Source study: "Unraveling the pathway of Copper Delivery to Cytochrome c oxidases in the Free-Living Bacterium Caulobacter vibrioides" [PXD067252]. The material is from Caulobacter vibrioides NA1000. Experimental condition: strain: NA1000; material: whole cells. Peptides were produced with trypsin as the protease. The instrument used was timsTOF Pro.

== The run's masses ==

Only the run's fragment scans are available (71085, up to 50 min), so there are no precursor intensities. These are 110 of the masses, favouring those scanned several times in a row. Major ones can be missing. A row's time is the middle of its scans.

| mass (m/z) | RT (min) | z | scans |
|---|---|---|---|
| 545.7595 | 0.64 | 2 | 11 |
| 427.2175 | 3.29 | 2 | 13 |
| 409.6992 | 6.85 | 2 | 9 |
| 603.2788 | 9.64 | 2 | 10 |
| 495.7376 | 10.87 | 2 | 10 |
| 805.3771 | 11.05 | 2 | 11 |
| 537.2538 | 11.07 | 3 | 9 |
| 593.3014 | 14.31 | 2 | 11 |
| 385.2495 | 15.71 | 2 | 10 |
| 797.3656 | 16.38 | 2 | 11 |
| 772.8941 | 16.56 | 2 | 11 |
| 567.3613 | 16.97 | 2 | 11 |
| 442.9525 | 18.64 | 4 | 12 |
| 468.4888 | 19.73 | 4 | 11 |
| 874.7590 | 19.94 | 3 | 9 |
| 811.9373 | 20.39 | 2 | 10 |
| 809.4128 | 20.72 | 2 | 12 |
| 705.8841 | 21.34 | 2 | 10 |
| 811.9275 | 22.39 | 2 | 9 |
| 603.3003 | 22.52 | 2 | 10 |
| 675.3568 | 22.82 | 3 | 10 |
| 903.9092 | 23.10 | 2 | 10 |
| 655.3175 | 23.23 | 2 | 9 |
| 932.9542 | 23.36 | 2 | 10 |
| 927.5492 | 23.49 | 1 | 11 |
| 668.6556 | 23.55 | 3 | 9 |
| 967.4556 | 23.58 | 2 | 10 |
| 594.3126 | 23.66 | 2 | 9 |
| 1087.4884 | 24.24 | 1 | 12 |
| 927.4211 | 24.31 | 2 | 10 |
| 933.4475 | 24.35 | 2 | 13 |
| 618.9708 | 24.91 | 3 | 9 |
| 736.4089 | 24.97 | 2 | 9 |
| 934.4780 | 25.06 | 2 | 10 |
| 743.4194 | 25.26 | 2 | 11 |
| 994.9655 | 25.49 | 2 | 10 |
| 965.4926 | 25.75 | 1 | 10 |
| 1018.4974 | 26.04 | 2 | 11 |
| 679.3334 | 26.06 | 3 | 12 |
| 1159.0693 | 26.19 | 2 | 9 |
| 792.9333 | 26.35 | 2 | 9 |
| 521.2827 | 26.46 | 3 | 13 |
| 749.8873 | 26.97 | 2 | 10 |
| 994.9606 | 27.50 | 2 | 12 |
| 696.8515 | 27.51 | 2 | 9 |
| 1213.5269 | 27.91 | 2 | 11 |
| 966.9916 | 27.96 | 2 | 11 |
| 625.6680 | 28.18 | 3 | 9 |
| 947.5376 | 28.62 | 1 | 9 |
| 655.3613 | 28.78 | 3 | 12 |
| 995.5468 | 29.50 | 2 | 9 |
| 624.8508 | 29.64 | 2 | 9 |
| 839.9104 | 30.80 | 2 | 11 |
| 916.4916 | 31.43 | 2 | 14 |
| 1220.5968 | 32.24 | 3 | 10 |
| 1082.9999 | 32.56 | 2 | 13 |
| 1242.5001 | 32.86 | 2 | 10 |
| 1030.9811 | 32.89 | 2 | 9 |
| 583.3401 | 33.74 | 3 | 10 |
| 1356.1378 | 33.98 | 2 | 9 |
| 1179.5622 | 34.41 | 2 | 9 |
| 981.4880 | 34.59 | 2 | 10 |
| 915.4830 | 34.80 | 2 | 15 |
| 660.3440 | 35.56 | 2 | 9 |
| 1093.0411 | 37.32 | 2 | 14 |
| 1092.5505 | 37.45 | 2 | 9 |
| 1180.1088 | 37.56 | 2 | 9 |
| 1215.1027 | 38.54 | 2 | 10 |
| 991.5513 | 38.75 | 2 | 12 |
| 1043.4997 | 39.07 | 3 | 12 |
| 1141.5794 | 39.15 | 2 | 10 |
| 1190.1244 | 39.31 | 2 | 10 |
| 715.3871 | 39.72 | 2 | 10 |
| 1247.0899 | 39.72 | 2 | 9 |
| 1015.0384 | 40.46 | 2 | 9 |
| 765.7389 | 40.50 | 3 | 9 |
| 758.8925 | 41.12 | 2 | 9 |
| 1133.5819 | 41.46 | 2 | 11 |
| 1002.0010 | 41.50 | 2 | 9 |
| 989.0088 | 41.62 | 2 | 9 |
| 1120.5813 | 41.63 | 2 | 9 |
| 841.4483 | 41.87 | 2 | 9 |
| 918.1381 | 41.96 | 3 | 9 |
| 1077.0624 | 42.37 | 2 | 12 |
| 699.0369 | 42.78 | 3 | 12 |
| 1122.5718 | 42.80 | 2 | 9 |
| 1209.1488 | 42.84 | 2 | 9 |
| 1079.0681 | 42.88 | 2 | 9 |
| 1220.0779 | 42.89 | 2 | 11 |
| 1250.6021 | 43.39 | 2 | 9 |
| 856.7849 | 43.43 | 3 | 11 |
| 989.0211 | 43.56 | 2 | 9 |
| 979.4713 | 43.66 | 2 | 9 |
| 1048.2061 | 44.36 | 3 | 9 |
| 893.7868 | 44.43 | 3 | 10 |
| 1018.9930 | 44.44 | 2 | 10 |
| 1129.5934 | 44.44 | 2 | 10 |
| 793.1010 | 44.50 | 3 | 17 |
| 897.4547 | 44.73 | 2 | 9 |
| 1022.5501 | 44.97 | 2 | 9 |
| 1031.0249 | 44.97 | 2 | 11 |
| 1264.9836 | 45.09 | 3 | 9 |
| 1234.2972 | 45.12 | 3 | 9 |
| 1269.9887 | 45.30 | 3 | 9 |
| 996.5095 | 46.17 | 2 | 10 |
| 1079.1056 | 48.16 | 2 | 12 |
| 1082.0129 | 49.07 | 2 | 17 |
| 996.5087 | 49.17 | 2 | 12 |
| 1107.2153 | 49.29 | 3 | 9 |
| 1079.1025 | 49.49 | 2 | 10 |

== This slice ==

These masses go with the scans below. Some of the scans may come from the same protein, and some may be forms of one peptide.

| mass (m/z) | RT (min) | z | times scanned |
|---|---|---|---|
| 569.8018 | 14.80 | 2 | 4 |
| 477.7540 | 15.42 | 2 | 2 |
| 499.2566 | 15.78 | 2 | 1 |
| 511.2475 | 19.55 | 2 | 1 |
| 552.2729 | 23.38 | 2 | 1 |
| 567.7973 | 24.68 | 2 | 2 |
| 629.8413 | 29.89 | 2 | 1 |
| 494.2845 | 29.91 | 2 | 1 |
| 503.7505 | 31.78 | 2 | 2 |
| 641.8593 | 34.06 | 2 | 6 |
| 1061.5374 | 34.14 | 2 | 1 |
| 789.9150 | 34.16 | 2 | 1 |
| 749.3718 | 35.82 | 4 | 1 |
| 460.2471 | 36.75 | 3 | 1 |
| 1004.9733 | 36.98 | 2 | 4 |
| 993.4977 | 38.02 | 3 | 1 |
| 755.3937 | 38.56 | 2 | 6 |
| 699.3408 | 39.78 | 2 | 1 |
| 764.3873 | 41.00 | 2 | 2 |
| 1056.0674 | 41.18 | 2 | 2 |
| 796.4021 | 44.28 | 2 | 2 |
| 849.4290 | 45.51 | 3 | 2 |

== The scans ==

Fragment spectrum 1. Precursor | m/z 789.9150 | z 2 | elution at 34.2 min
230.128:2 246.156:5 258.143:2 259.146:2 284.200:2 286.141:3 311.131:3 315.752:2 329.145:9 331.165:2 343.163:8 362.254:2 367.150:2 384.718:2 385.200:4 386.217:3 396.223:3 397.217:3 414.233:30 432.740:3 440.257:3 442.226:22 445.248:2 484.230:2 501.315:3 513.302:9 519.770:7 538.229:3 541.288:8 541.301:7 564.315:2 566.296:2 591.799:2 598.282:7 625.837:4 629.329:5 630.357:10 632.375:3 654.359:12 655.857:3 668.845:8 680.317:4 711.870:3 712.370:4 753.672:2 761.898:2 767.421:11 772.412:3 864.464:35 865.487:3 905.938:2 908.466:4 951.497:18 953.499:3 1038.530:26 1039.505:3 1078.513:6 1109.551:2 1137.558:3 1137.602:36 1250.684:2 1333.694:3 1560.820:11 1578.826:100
Fragment matches:
246.16: y2 +AR
501.32: y5 +AAL
630.36: y6 +E
767.42: y7 +H
864.46: y8 +P
432.74: y8(2+)
951.50: y9 +S
1038.53: y10 +S
519.77: y10(2+)
1137.60: y11 +V
1250.68: y12 +I
625.84: y12(2+)
654.36: y13(2+) +G
711.87: y14(2+) +D
329.15: b4
442.23: b5 +I
541.30: b6 +V
1078.51: b11
1333.69: b14 +AAL
311.13: b4-18
414.23: a5
513.30: a6
1578.83: prec
286.14: internal DGI
712.37: y14(2+) 13C
Top hit: GVDGIVSSPHEAALAR
Chance of being right: 99%
Protein: Orotidine 5'-phosphate decarboxylase (pyrF, B8GXJ5)

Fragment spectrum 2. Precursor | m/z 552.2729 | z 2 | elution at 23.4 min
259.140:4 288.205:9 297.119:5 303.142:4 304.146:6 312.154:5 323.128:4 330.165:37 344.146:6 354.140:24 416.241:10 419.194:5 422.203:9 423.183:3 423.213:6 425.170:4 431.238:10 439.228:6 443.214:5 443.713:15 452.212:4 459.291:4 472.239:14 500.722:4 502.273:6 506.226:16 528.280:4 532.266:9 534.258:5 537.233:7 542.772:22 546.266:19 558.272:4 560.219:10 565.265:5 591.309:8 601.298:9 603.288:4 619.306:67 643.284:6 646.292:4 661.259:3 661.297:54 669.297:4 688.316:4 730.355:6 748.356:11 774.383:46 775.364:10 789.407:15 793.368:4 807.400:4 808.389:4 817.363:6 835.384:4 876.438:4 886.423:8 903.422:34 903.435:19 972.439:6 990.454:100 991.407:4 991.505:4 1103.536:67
Fragment matches:
303.14: y2 +FH
431.24: y3 +K
546.27: y4 +D
661.30: y5 +D
774.38: y6 +I
903.42: y7 +E
452.21: y7(2+)
990.45: y8 +S
330.17: b3 +ISE
558.27: b5 +ID
643.28: y5-18
443.21: y7-18(2+)
972.44: y8-18
312.15: b3-18
1103.54: prec
344.15: internal IDD
472.24: internal IDDK
506.23: internal DDKF
Top hit: ISEIDDKFH
Chance of being right: 99%
Protein: Ribosomal RNA large subunit methyltransferase E (rlmE, Q9A7V4)

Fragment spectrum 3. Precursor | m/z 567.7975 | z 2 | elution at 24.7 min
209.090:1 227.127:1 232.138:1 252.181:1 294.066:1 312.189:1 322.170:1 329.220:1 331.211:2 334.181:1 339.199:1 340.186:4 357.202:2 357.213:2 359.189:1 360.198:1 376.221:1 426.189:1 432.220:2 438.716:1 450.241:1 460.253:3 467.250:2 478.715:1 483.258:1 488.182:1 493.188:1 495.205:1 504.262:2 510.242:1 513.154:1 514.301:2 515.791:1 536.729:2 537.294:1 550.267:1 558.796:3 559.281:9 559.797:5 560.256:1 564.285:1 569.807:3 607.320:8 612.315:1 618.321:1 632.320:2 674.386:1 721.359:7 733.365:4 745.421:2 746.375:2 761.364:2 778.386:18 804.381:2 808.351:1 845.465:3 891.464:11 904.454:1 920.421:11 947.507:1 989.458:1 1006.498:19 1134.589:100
Fragment matches:
232.14: y2 +GR
331.21: y3 +V
460.25: y4 +E
607.32: y5 +F
721.36: y6 +N
778.39: y7 +G
891.46: y8 +L
1006.50: y9 +D
357.21: b3 +KDL
804.38: b7
761.36: y7-17
989.46: y9-17
339.20: b3-18
340.19: b3-17
329.22: a3
558.80: prec-18(2+)
559.28: prec-17(2+)
1134.59: prec
Top hit: KDLGNFEVGR
Chance of being right: 99%
Protein: Pirin-like protein CC_3178 (CC_3178, P58114)

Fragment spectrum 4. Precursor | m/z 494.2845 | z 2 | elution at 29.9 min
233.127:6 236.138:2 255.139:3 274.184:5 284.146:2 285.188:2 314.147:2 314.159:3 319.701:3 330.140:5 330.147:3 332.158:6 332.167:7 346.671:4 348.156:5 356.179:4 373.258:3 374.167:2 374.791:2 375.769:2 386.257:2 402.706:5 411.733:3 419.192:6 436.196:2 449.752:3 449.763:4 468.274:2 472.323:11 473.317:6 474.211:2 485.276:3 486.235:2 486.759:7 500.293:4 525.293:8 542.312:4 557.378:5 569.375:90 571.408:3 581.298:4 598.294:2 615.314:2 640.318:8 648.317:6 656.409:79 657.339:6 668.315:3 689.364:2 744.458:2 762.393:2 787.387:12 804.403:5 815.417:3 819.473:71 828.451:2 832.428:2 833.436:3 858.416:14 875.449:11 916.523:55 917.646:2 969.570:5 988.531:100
Fragment matches:
274.18: y2 +VR
373.26: y3 +V
472.32: y4 +V
569.38: y5 +P
285.19: y5(2+)
656.41: y6 +S
819.47: y7 +Y
916.52: y8 +P
332.16: b3 +APY
419.19: b4 +S
615.31: b6 +PV
319.70: y6-18(2+)
449.76: y8-18(2+)
314.15: b3-18
485.28: prec-18(2+)
348.16: internal PYS
Top hit: APYSPVVVR
Chance of being right: 99%
Protein: Uncharacterized protein (CCNA_00519, A0A0H3C615)

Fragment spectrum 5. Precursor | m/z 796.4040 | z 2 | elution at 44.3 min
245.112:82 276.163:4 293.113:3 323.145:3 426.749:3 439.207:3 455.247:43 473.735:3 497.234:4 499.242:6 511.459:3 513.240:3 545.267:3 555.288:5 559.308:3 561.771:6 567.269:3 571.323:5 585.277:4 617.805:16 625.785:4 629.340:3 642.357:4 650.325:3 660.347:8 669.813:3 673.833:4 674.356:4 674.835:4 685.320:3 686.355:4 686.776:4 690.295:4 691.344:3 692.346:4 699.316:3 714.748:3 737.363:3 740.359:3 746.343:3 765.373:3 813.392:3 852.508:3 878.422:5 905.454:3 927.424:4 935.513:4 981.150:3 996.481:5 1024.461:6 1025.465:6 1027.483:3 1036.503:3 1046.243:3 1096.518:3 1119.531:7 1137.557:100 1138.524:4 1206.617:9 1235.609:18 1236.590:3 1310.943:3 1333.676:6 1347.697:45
Fragment matches:
245.11: y2 +PE
455.25: y4 +PL
691.34: b6
439.21: b8(2+) +GE
1024.46: b9 +F
1137.56: b10 +I
617.81: b11(2+) +P
1347.70: b12 +L
674.36: b12(2+)
1119.53: b10-18
996.48: a9
1025.47: b9 13C
Top hit: LPDLDHGEFIPLPE
Chance of being right: 90%
Protein: Pirin-like protein CC_3178 (CC_3178, P58114)

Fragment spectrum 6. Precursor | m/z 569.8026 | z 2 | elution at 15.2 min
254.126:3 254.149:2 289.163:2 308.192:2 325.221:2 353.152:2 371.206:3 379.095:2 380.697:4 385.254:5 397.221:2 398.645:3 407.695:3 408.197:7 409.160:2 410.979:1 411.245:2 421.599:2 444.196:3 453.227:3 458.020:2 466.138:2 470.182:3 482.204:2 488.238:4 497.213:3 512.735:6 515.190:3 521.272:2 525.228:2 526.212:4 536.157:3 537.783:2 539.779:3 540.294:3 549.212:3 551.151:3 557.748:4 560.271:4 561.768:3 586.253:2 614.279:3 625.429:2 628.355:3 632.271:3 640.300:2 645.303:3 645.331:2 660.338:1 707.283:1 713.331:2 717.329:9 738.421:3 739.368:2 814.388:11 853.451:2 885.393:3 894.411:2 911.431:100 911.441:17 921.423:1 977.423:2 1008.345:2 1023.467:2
Fragment matches:
289.16: y3 +GGR
717.33: y8
814.39: y9 +P
407.70: y9(2+)
911.43: y10 +P
325.22: b3 +VKP
894.41: y10-17
308.19: b3-17
Top hit: VKPPAGGNEGGR
Chance of being right: 90%
Protein: Ribosomal RNA large subunit methyltransferase E (rlmE, Q9A7V4)

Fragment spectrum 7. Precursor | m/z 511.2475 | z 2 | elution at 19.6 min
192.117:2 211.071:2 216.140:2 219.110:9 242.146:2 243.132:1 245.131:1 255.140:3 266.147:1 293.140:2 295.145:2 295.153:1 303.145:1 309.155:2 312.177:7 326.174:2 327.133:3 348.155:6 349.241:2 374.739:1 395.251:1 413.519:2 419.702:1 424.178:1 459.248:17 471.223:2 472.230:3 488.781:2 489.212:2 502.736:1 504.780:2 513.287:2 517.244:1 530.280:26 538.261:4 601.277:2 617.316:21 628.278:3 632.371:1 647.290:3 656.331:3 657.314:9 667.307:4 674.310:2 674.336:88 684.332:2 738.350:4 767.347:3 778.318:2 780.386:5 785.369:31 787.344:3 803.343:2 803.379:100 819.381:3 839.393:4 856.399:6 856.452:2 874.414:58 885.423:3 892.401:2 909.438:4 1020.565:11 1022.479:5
Fragment matches: nothing assigned
Top hit: no reliable match

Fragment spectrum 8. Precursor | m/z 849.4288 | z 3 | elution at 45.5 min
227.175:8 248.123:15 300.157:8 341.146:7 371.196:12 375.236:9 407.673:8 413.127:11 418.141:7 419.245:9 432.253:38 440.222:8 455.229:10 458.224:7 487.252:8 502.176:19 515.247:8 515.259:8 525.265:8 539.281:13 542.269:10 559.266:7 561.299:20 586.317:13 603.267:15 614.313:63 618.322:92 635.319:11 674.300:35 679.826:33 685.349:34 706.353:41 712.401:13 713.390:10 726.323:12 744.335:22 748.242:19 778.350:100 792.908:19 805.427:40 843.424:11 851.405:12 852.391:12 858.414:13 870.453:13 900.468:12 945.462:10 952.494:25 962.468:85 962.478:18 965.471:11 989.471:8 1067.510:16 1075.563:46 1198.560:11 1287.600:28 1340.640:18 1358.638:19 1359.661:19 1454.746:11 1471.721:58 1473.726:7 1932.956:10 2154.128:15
Fragment matches:
375.24: y3 +SIR
432.25: y4 +G
561.30: y5 +E
618.32: y6 +G
778.35: y7 +C[Carbamidomethyl]
962.47: y9 +IA
1075.56: y10 +L
1932.96: y19
300.16: b3 +VEA
371.20: b4 +A
458.22: b5 +S
515.25: b6 +G
614.31: b7 +V
685.35: b8 +A
843.42: b10 +GT
1287.60: b14
1358.64: b15 +A
1471.72: b16 +L
945.46: y9-17
586.32: y11-17(2+)
792.91: y15-18(2+)
440.22: b5-18
1340.64: b15-18
487.25: a6
227.18: internal LL
418.14: internal AC[Carbamidomethyl]GE
Top hit: VEAASGVAGTTLDDALLIAC[Carbamidomethyl]GEGSIR
Chance of being right: 99%
Protein: Methionyl-tRNA formyltransferase (fmt, B8GYF1)

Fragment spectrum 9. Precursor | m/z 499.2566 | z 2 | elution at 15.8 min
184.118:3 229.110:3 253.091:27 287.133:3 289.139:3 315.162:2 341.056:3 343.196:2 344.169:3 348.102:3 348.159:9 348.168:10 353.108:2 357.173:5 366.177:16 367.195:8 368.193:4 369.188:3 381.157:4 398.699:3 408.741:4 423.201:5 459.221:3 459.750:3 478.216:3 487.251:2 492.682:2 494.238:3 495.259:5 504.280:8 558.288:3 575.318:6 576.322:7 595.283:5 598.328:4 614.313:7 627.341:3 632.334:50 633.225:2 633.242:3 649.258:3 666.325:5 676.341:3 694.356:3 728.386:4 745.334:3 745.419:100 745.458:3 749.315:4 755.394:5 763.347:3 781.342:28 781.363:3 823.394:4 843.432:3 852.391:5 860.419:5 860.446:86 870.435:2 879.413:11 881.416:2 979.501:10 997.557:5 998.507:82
Fragment matches:
504.28: y4
575.32: y5 +A
632.33: y6 +G
745.42: y7 +I
860.45: y8 +D
253.09: b2 +HD
366.18: b3 +I
423.20: b4 +G
494.24: b5 +A
595.28: b6 +T
694.36: b7 +V
823.39: b8 +E
287.13: y2-17
487.25: y4-17
558.29: y5-17
728.39: y7-17
843.43: y8-17
348.17: b3-18
289.14: b6-18(2+)
676.34: b7-18
343.20: internal IGAT
Top hit: HDIGATVER
Chance of being right: 99%
Protein: Orotidine 5'-phosphate decarboxylase (pyrF, B8GXJ5)

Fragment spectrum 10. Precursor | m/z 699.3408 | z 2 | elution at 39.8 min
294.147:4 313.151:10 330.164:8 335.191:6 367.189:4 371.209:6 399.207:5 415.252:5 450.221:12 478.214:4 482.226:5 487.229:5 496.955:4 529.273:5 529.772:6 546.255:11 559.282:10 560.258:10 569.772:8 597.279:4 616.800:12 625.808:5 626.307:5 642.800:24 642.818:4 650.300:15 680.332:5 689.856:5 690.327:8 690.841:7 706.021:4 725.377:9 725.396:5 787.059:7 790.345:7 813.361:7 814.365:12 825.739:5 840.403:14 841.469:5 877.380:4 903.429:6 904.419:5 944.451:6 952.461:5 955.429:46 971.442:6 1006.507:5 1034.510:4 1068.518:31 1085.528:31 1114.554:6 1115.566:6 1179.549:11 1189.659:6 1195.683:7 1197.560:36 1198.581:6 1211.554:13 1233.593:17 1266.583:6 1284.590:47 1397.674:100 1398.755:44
Compared with scan 2, this peptide measures about 294.14 Da heavier. Shared peaks include that scan's b3. Moved by the same mass: scan 2's y2 to 597.28 (y4 here), y3 to 725.38 (y5 here), y4 to 840.40 (y6 here), y5 to 955.43 (y7 here), y6 to 1068.52 (y8 here).
Fragment matches:
313.15: y2 +FF
450.22: y3 +H
597.28: y4 +F
725.38: y5 +K
840.40: y6 +D
955.43: y7 +D
478.21: y7(2+)
1068.52: y8 +I
1197.56: y9 +E
1284.59: y10 +S
642.80: y10(2+)
330.16: b3 +ISE
1085.53: b9
616.80: b10(2+) +F
1179.55: y9-18
1266.58: y10-18
690.33: prec-18(2+)
1397.67: prec
Top hit: ISEIDDKFHFF
Chance of being right: 99%
Protein: Ribosomal RNA large subunit methyltransferase E (rlmE, Q9A7V4)

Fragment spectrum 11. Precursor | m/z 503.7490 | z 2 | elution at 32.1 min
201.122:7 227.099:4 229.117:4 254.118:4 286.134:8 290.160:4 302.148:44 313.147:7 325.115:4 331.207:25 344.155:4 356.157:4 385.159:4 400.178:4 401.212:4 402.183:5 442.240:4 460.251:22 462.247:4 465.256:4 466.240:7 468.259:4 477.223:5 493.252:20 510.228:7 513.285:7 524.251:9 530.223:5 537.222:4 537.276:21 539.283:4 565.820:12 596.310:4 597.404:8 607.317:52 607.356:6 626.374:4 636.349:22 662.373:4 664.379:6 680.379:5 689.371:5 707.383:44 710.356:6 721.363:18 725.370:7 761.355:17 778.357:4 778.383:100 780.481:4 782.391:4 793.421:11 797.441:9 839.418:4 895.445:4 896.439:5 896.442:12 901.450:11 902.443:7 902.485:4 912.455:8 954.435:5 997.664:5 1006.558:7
Relative to scan 3, the neutral mass is about 128.10 Da lighter. Shared peaks include scan 3's y3, y4, y5, y6 and y7. Shifted by that mass: that scan's b3 to 229.12 (b2 here).
Fragment matches:
331.21: y3 +VGR
460.25: y4 +E
607.32: y5 +F
721.36: y6 +N
778.38: y7 +G
229.12: b2 +DL
400.18: b4 +GN
442.24: y4-18
761.36: y7-17
530.22: b5-17
201.12: a2
Top hit: DLGNFEVGR
Chance of being right: 99%
Protein: Pirin-like protein CC_3178 (CC_3178, P58114)

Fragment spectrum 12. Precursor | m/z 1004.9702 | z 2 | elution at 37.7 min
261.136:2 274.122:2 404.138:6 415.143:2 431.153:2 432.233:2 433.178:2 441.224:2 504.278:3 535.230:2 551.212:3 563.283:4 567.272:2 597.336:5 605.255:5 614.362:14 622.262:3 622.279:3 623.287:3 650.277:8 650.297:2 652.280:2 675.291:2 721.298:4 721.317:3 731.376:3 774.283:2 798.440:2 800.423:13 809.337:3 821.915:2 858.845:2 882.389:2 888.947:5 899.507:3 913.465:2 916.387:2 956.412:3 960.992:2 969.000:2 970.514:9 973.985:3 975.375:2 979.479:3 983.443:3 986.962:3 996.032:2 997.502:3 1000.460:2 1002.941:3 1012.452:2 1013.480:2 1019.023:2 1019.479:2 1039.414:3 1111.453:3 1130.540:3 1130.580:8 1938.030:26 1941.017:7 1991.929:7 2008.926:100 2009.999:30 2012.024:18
Fragment matches:
614.36: y5
800.42: y7 +GE
899.51: y8 +V
970.51: y9 +A
1130.58: y10 +C[Carbamidomethyl]
404.14: b3 +WGC[Carbamidomethyl]
551.21: b4 +F
650.28: b5 +V
721.32: b6 +A
1039.41: b9 +SAC[Carbamidomethyl]
597.34: y5-17
622.28: a5
Top hit: WGC[Carbamidomethyl]FVASAC[Carbamidomethyl]AVGEPQTLR
Chance of being right: 99%
Protein: Alkyl hydroperoxide reductase AhpD (ahpD, B8GVX4)

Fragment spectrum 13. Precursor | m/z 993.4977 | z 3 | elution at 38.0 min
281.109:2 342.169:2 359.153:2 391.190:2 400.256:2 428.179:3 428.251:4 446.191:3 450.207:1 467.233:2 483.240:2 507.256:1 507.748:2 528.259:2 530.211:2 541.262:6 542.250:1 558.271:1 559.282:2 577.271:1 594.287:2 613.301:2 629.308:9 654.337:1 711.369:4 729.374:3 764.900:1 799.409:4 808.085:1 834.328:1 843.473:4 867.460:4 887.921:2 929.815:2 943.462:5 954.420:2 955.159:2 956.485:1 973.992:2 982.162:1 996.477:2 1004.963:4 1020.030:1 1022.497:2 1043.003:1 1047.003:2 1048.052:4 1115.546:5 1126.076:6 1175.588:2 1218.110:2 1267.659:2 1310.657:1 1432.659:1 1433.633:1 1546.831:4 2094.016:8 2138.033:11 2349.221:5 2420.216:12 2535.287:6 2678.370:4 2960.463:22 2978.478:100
Fragment matches:
391.19: y3 +SER
528.26: y4 +H
629.31: y5 +T
799.41: y7 +GI
943.46: y9 +GS
507.75: y10(2+) +A
1115.55: y11 +T
558.27: y11(2+)
1432.66: y13 +WM
887.92: y16(2+) +EVN
1004.96: y18(2+) +PH
2349.22: y21 +VIK
2420.22: y22 +A
1310.66: y24(2+) +SL
955.16: y27(3+) +SVG
359.15: b4
446.19: b5 +S
559.28: b6 +L
729.37: b8 +AV
1546.83: b15
1175.59: b23(2+)
996.48: y10-18
428.18: b5-18
541.26: b6-18
711.37: b8-18
764.90: b15-18(2+)
973.99: b18-18(2+)
2978.48: prec
577.27: internal PHEVN
Top hit: DSVGSLAVIKPHEVNWMTAGSGITHSER
Chance of being right: 99%
Protein: Pirin-like protein CC_3178 (CC_3178, P58114)

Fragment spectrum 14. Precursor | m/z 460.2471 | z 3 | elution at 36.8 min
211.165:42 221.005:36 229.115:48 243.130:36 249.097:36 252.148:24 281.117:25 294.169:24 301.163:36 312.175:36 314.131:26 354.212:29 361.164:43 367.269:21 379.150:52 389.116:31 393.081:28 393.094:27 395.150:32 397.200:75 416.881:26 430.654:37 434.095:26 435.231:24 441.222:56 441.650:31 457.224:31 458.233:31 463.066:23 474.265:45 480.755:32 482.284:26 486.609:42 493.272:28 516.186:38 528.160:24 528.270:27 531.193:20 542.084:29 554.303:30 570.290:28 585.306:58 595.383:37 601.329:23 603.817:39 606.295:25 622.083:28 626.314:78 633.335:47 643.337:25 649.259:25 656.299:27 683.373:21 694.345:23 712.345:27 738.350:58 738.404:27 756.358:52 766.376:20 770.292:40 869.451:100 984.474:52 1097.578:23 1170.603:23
Fragment matches:
312.18: y2 +HR
441.22: y3 +E
554.30: y4 +L
756.36: y6 +DS
869.45: y7 +I
435.23: y7(2+)
984.47: y8 +D
1097.58: y9 +L
633.34: y11(2+) +PA
738.40: b7
294.17: y2-18
738.35: y6-18
Top hit: IPALDIDSLEHR
Chance of being right: 99%
Protein: Putative GTPase CC_2483 (CC_2483, P37895)

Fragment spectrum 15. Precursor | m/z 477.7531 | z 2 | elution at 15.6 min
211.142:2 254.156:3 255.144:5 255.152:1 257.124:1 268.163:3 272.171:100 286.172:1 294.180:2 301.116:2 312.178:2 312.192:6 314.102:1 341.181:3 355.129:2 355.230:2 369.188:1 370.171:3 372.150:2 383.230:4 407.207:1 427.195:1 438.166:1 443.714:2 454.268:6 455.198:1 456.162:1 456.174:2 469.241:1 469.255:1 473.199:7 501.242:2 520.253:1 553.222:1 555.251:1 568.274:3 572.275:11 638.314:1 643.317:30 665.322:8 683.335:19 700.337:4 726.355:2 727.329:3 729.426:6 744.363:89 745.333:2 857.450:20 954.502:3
Fragment matches:
272.17: y2 +PR
501.24: y4 +ND
572.28: y5 +A
643.32: y6 +A
744.36: y7 +T
857.45: y8 +I
211.14: b2 +PI
312.19: b3 +T
383.23: b4 +A
454.27: b5 +A
683.34: b7 +ND
255.14: y2-17
369.19: y3-18
370.17: y3-17
555.25: y5-17
726.36: y7-18
727.33: y7-17
294.18: b3-18
665.32: b7-18
469.24: prec-17(2+)
954.50: prec
257.12: internal AAN
301.12: internal AND
372.15: internal AAND
Top hit: PITAANDPR
Chance of being right: 99%
Protein: Orotidine 5'-phosphate decarboxylase (pyrF, B8GXJ5)

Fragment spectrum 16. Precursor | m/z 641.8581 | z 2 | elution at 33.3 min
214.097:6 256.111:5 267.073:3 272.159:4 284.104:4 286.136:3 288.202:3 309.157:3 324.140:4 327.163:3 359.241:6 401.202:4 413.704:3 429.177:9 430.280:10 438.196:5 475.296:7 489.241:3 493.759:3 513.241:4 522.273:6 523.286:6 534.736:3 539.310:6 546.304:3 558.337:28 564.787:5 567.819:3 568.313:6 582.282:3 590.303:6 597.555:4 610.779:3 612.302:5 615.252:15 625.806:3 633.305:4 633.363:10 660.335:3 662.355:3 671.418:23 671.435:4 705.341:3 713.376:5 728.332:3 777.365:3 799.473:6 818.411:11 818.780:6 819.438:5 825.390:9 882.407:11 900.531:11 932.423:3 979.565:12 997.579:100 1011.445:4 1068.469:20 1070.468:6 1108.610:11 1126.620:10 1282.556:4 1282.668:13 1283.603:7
Fragment matches:
288.20: y2 +LR
359.24: y3 +A
430.28: y4 +A
558.34: y5 +Q
671.42: y6 +I
799.47: y7 +Q
900.53: y8 +T
997.58: y9 +P
1126.62: y10 +E
286.14: b3 +GVE
612.30: b6 +PTQ
1108.61: b11
979.57: y9-18
568.31: internal PTQIQ
Top hit: GVEPTQIQAALR
Chance of being right: 99%
Protein: Alkyl hydroperoxide reductase AhpD (ahpD, B8GVX4)

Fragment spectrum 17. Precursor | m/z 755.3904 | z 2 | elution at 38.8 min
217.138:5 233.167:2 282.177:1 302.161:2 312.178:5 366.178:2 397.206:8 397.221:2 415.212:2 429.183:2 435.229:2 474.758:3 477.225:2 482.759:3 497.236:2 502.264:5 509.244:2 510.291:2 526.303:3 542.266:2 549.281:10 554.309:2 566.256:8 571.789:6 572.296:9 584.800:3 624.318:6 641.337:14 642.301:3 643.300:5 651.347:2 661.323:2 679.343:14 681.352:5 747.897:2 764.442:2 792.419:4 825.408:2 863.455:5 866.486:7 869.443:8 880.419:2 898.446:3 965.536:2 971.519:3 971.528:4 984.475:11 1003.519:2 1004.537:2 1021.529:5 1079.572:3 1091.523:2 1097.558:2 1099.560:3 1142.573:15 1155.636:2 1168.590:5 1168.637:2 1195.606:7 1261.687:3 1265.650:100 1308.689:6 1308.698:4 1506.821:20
Relative to scan 14, the neutral mass is about 131.05 Da heavier. Recurring here: scan 14's y2, y4, y7(2+), y8 and y9. Shifted by that mass: that scan's b7 to 869.44 (b8 here).
Fragment matches:
312.18: y2 +HR
554.31: y4 +LE
435.23: y7(2+) +IDS
984.48: y8 +D
1097.56: y9 +L
549.28: y9(2+)
1168.59: y10 +A
584.80: y10(2+)
1265.65: y11 +P
526.30: b5
641.34: b6 +D
869.44: b8 +ID
624.32: y5-17
681.35: y12-17(2+)
217.14: a2
397.21: internal PALD
510.29: internal PALDI
Top hit: MIPALDIDSLEHR
Chance of being right: 99%
Protein: Putative GTPase CC_2483 (CC_2483, P37895)
Another precursor seems to contribute: VVLDDVLLHAADAR (2+, m/z 753.92): y8 866.49, y11 1195.61, b12 1261.69, y12 1308.69

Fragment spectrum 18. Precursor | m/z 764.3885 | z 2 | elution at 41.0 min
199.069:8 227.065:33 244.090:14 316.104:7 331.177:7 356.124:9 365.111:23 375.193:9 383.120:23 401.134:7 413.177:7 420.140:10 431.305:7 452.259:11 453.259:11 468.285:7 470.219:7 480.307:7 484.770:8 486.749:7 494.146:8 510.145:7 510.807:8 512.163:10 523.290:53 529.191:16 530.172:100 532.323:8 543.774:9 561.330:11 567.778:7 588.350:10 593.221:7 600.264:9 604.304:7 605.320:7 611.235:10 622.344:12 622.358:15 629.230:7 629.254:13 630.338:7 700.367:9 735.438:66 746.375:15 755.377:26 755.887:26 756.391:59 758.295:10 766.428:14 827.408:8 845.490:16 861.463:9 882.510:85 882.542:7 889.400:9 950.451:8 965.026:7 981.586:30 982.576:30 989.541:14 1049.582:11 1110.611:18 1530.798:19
Fragment matches:
452.26: y4
523.29: y5 +A
622.36: y6 +V
735.44: y7 +L
882.51: y8 +F
981.59: y9 +V
1110.61: y10 +E
700.37: y13(2+) +DSS
244.09: b2 +QD
605.32: y6-17
227.07: b2-17
401.13: b4-17
529.19: b5-18
530.17: b5-17
629.23: b6-17
889.40: b8-17
755.38: prec-18(2+)
755.89: prec-17(2+)
Top hit: QDSSEVFLVATGFK
Chance of being right: 99%
Protein: Ribosomal RNA large subunit methyltransferase E (rlmE, Q9A7V4)

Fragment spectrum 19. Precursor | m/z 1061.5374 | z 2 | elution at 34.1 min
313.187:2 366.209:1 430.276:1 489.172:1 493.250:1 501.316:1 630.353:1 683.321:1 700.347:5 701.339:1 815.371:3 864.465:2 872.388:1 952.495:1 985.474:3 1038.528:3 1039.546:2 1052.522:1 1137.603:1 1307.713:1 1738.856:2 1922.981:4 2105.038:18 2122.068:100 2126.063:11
Relative to scan 1, this peptide measures about 543.24 Da heavier. The peaks in common include that scan's y5, y6, y8, y10 and y11. Moved by the same mass: that scan's b4 to 872.39 (b9 here), b5 to 985.47 (b10 here).
Fragment matches:
430.28: y4
501.32: y5 +A
630.35: y6 +E
864.47: y8 +PH
1038.53: y10 +SS
1137.60: y11 +V
1307.71: y13 +GI
1738.86: y17
1922.98: y19 +LA
313.19: b3 +QAL
700.35: b7
815.37: b8 +D
872.39: b9 +G
985.47: b10 +I
366.21: b4-18
683.32: b7-17
1052.52: prec-18(2+)
2122.07: prec
Top hit: QALAC[Carbamidomethyl]GVDGIVSSPHEAALAR
Chance of being right: 65%
Competing matches: QAIAC[Carbamidomethyl]GVDGIVSSPHEAALAR (30%)
These differ only by I and L, which have the same mass.
Protein: Orotidine 5'-phosphate decarboxylase (pyrF, B8GXJ5)

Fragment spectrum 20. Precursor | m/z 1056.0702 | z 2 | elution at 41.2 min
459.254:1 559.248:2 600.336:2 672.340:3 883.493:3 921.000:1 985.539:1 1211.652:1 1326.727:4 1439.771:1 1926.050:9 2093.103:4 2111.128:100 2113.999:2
Fragment matches:
1326.73: y12
1926.05: y17
559.25: b5
672.34: b6 +L
985.54: b9 +IVT
2111.13: prec
Top hit: GQPEFLIVTPGVRPEWSAK
Chance of being right: 90%
Protein: Orotidine 5'-phosphate decarboxylase (pyrF, B8GXJ5)

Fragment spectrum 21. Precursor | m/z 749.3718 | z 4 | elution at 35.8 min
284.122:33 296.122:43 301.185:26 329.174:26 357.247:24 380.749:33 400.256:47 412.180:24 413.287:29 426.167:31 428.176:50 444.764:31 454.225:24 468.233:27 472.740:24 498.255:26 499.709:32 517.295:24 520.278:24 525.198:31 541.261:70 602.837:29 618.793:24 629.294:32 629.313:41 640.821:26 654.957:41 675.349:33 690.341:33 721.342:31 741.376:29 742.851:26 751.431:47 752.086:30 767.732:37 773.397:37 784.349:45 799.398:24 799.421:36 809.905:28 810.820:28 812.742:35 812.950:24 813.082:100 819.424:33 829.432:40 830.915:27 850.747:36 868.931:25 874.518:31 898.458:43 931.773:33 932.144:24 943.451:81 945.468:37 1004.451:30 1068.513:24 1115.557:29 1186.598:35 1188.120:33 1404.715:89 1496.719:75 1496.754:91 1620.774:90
Compared with scan 13, the neutral mass is about 15.99 Da heavier. The peaks in common include that scan's y5, y7, y9 and y11.
Fragment matches:
629.29: y5
799.40: y7 +GI
943.45: y9 +GS
1115.56: y11 +TA
812.74: y22(3+)
898.46: y25(3+) +GSL
602.84: b12(2+)
1004.45: y18-17(2+)
1068.51: y19-17(2+)
284.12: b3-18
428.18: b5-18
541.26: b6-18
Top hit: DSVGSLAVIKPHEVNWM[Oxidation]TAGSGITHSER
Chance of being right: 90%
Protein: Pirin-like protein CC_3178 (CC_3178, P58114)

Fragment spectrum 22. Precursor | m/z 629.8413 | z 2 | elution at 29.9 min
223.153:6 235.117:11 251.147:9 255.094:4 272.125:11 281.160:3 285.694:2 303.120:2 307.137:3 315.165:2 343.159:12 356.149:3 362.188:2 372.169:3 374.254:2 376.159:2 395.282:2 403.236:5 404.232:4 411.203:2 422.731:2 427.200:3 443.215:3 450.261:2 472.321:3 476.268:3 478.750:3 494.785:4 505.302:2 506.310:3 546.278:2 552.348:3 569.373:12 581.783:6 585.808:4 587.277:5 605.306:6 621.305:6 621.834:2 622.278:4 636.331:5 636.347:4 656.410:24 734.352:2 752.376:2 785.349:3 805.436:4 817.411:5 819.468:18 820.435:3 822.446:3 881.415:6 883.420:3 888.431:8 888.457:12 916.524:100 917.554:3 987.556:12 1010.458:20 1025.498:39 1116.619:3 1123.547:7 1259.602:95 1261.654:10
Compared with scan 4, this peptide measures about 271.11 Da heavier. The peaks in common include that scan's y4, y5, y6, y7 and y8.
Fragment matches:
472.32: y4
569.37: y5 +P
656.41: y6 +S
819.47: y7 +Y
916.52: y8 +P
987.56: y9 +A
272.13: b3 +AAE
343.16: b4 +A
552.35: y5-17
585.81: y11-17(2+)
315.17: a4
Top hit: AAEAPYSPVVVR
Chance of being right: 99%
Protein: Uncharacterized protein (CCNA_00519, A0A0H3C615)

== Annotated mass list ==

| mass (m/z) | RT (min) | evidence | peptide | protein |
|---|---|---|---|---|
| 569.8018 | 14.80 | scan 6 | VKPPAGGNEGGR | rlmE |
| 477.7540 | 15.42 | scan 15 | PITAANDPR | pyrF |
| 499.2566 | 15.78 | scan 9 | HDIGATVER | pyrF |
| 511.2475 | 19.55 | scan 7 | unassigned | - |
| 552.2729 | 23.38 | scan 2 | ISEIDDKFH | rlmE |
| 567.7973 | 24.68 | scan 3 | KDLGNFEVGR | CC_3178 |
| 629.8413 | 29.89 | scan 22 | AAEAPYSPVVVR | Uncharacterized protein (A0A0H3C615) |
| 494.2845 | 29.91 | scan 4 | APYSPVVVR | Uncharacterized protein (A0A0H3C615) |
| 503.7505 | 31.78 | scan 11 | DLGNFEVGR | CC_3178 |
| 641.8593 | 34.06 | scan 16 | GVEPTQIQAALR | ahpD |
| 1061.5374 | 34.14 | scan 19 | QALAC[Carbamidomethyl]GVDGIVSSPHEAALAR (I or L uncertain) | pyrF |
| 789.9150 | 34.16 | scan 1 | GVDGIVSSPHEAALAR | pyrF |
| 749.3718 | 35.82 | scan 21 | DSVGSLAVIKPHEVNWM[Oxidation]TAGSGITHSER | CC_3178 |
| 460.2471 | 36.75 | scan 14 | IPALDIDSLEHR | CC_2483 |
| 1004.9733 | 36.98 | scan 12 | WGC[Carbamidomethyl]FVASAC[Carbamidomethyl]AVGEPQTLR | ahpD |
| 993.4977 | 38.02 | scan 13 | DSVGSLAVIKPHEVNWMTAGSGITHSER | CC_3178 |
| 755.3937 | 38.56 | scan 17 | MIPALDIDSLEHR | CC_2483 |
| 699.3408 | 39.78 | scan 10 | ISEIDDKFHFF | rlmE |
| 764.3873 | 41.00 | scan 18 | QDSSEVFLVATGFK | rlmE |
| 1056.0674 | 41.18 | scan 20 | GQPEFLIVTPGVRPEWSAK | pyrF |
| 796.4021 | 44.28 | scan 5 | LPDLDHGEFIPLPE | CC_3178 |
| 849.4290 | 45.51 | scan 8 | VEAASGVAGTTLDDALLIAC[Carbamidomethyl]GEGSIR | fmt |

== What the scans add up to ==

- Scans 1, 9, 15, 19 and 20: 5 peptides of Orotidine 5'-phosphate decarboxylase (pyrF, B8GXJ5). These scans cover residues 65-73, 142-162, 169-187 and 212-220 of its 233 residues.
- Scans 2, 6, 10 and 18: 4 peptides of Ribosomal RNA large subunit methyltransferase E (rlmE, Q9A7V4). These scans cover residues 2-13, 58-68 and 211-224 of its 226 residues.
- Scans 3, 5, 11, 13 and 21: 4 peptides of Pirin-like protein CC_3178 (CC_3178, P58114). These scans cover residues 11-20, 77-104 and 275-288 of its 288 residues.
- Scans 4 and 22: 2 peptides of Uncharacterized protein (CCNA_00519, A0A0H3C615). These scans cover residues 232-243 of its 358 residues.
- Scans 12 and 16: 2 peptides of Alkyl hydroperoxide reductase AhpD (ahpD, B8GVX4). These scans cover residues 36-53 and 147-158 of its 183 residues.
- Scans 14 and 17: 2 peptides of Putative GTPase CC_2483 (CC_2483, P37895). These scans cover residues 1-13 of its 326 residues.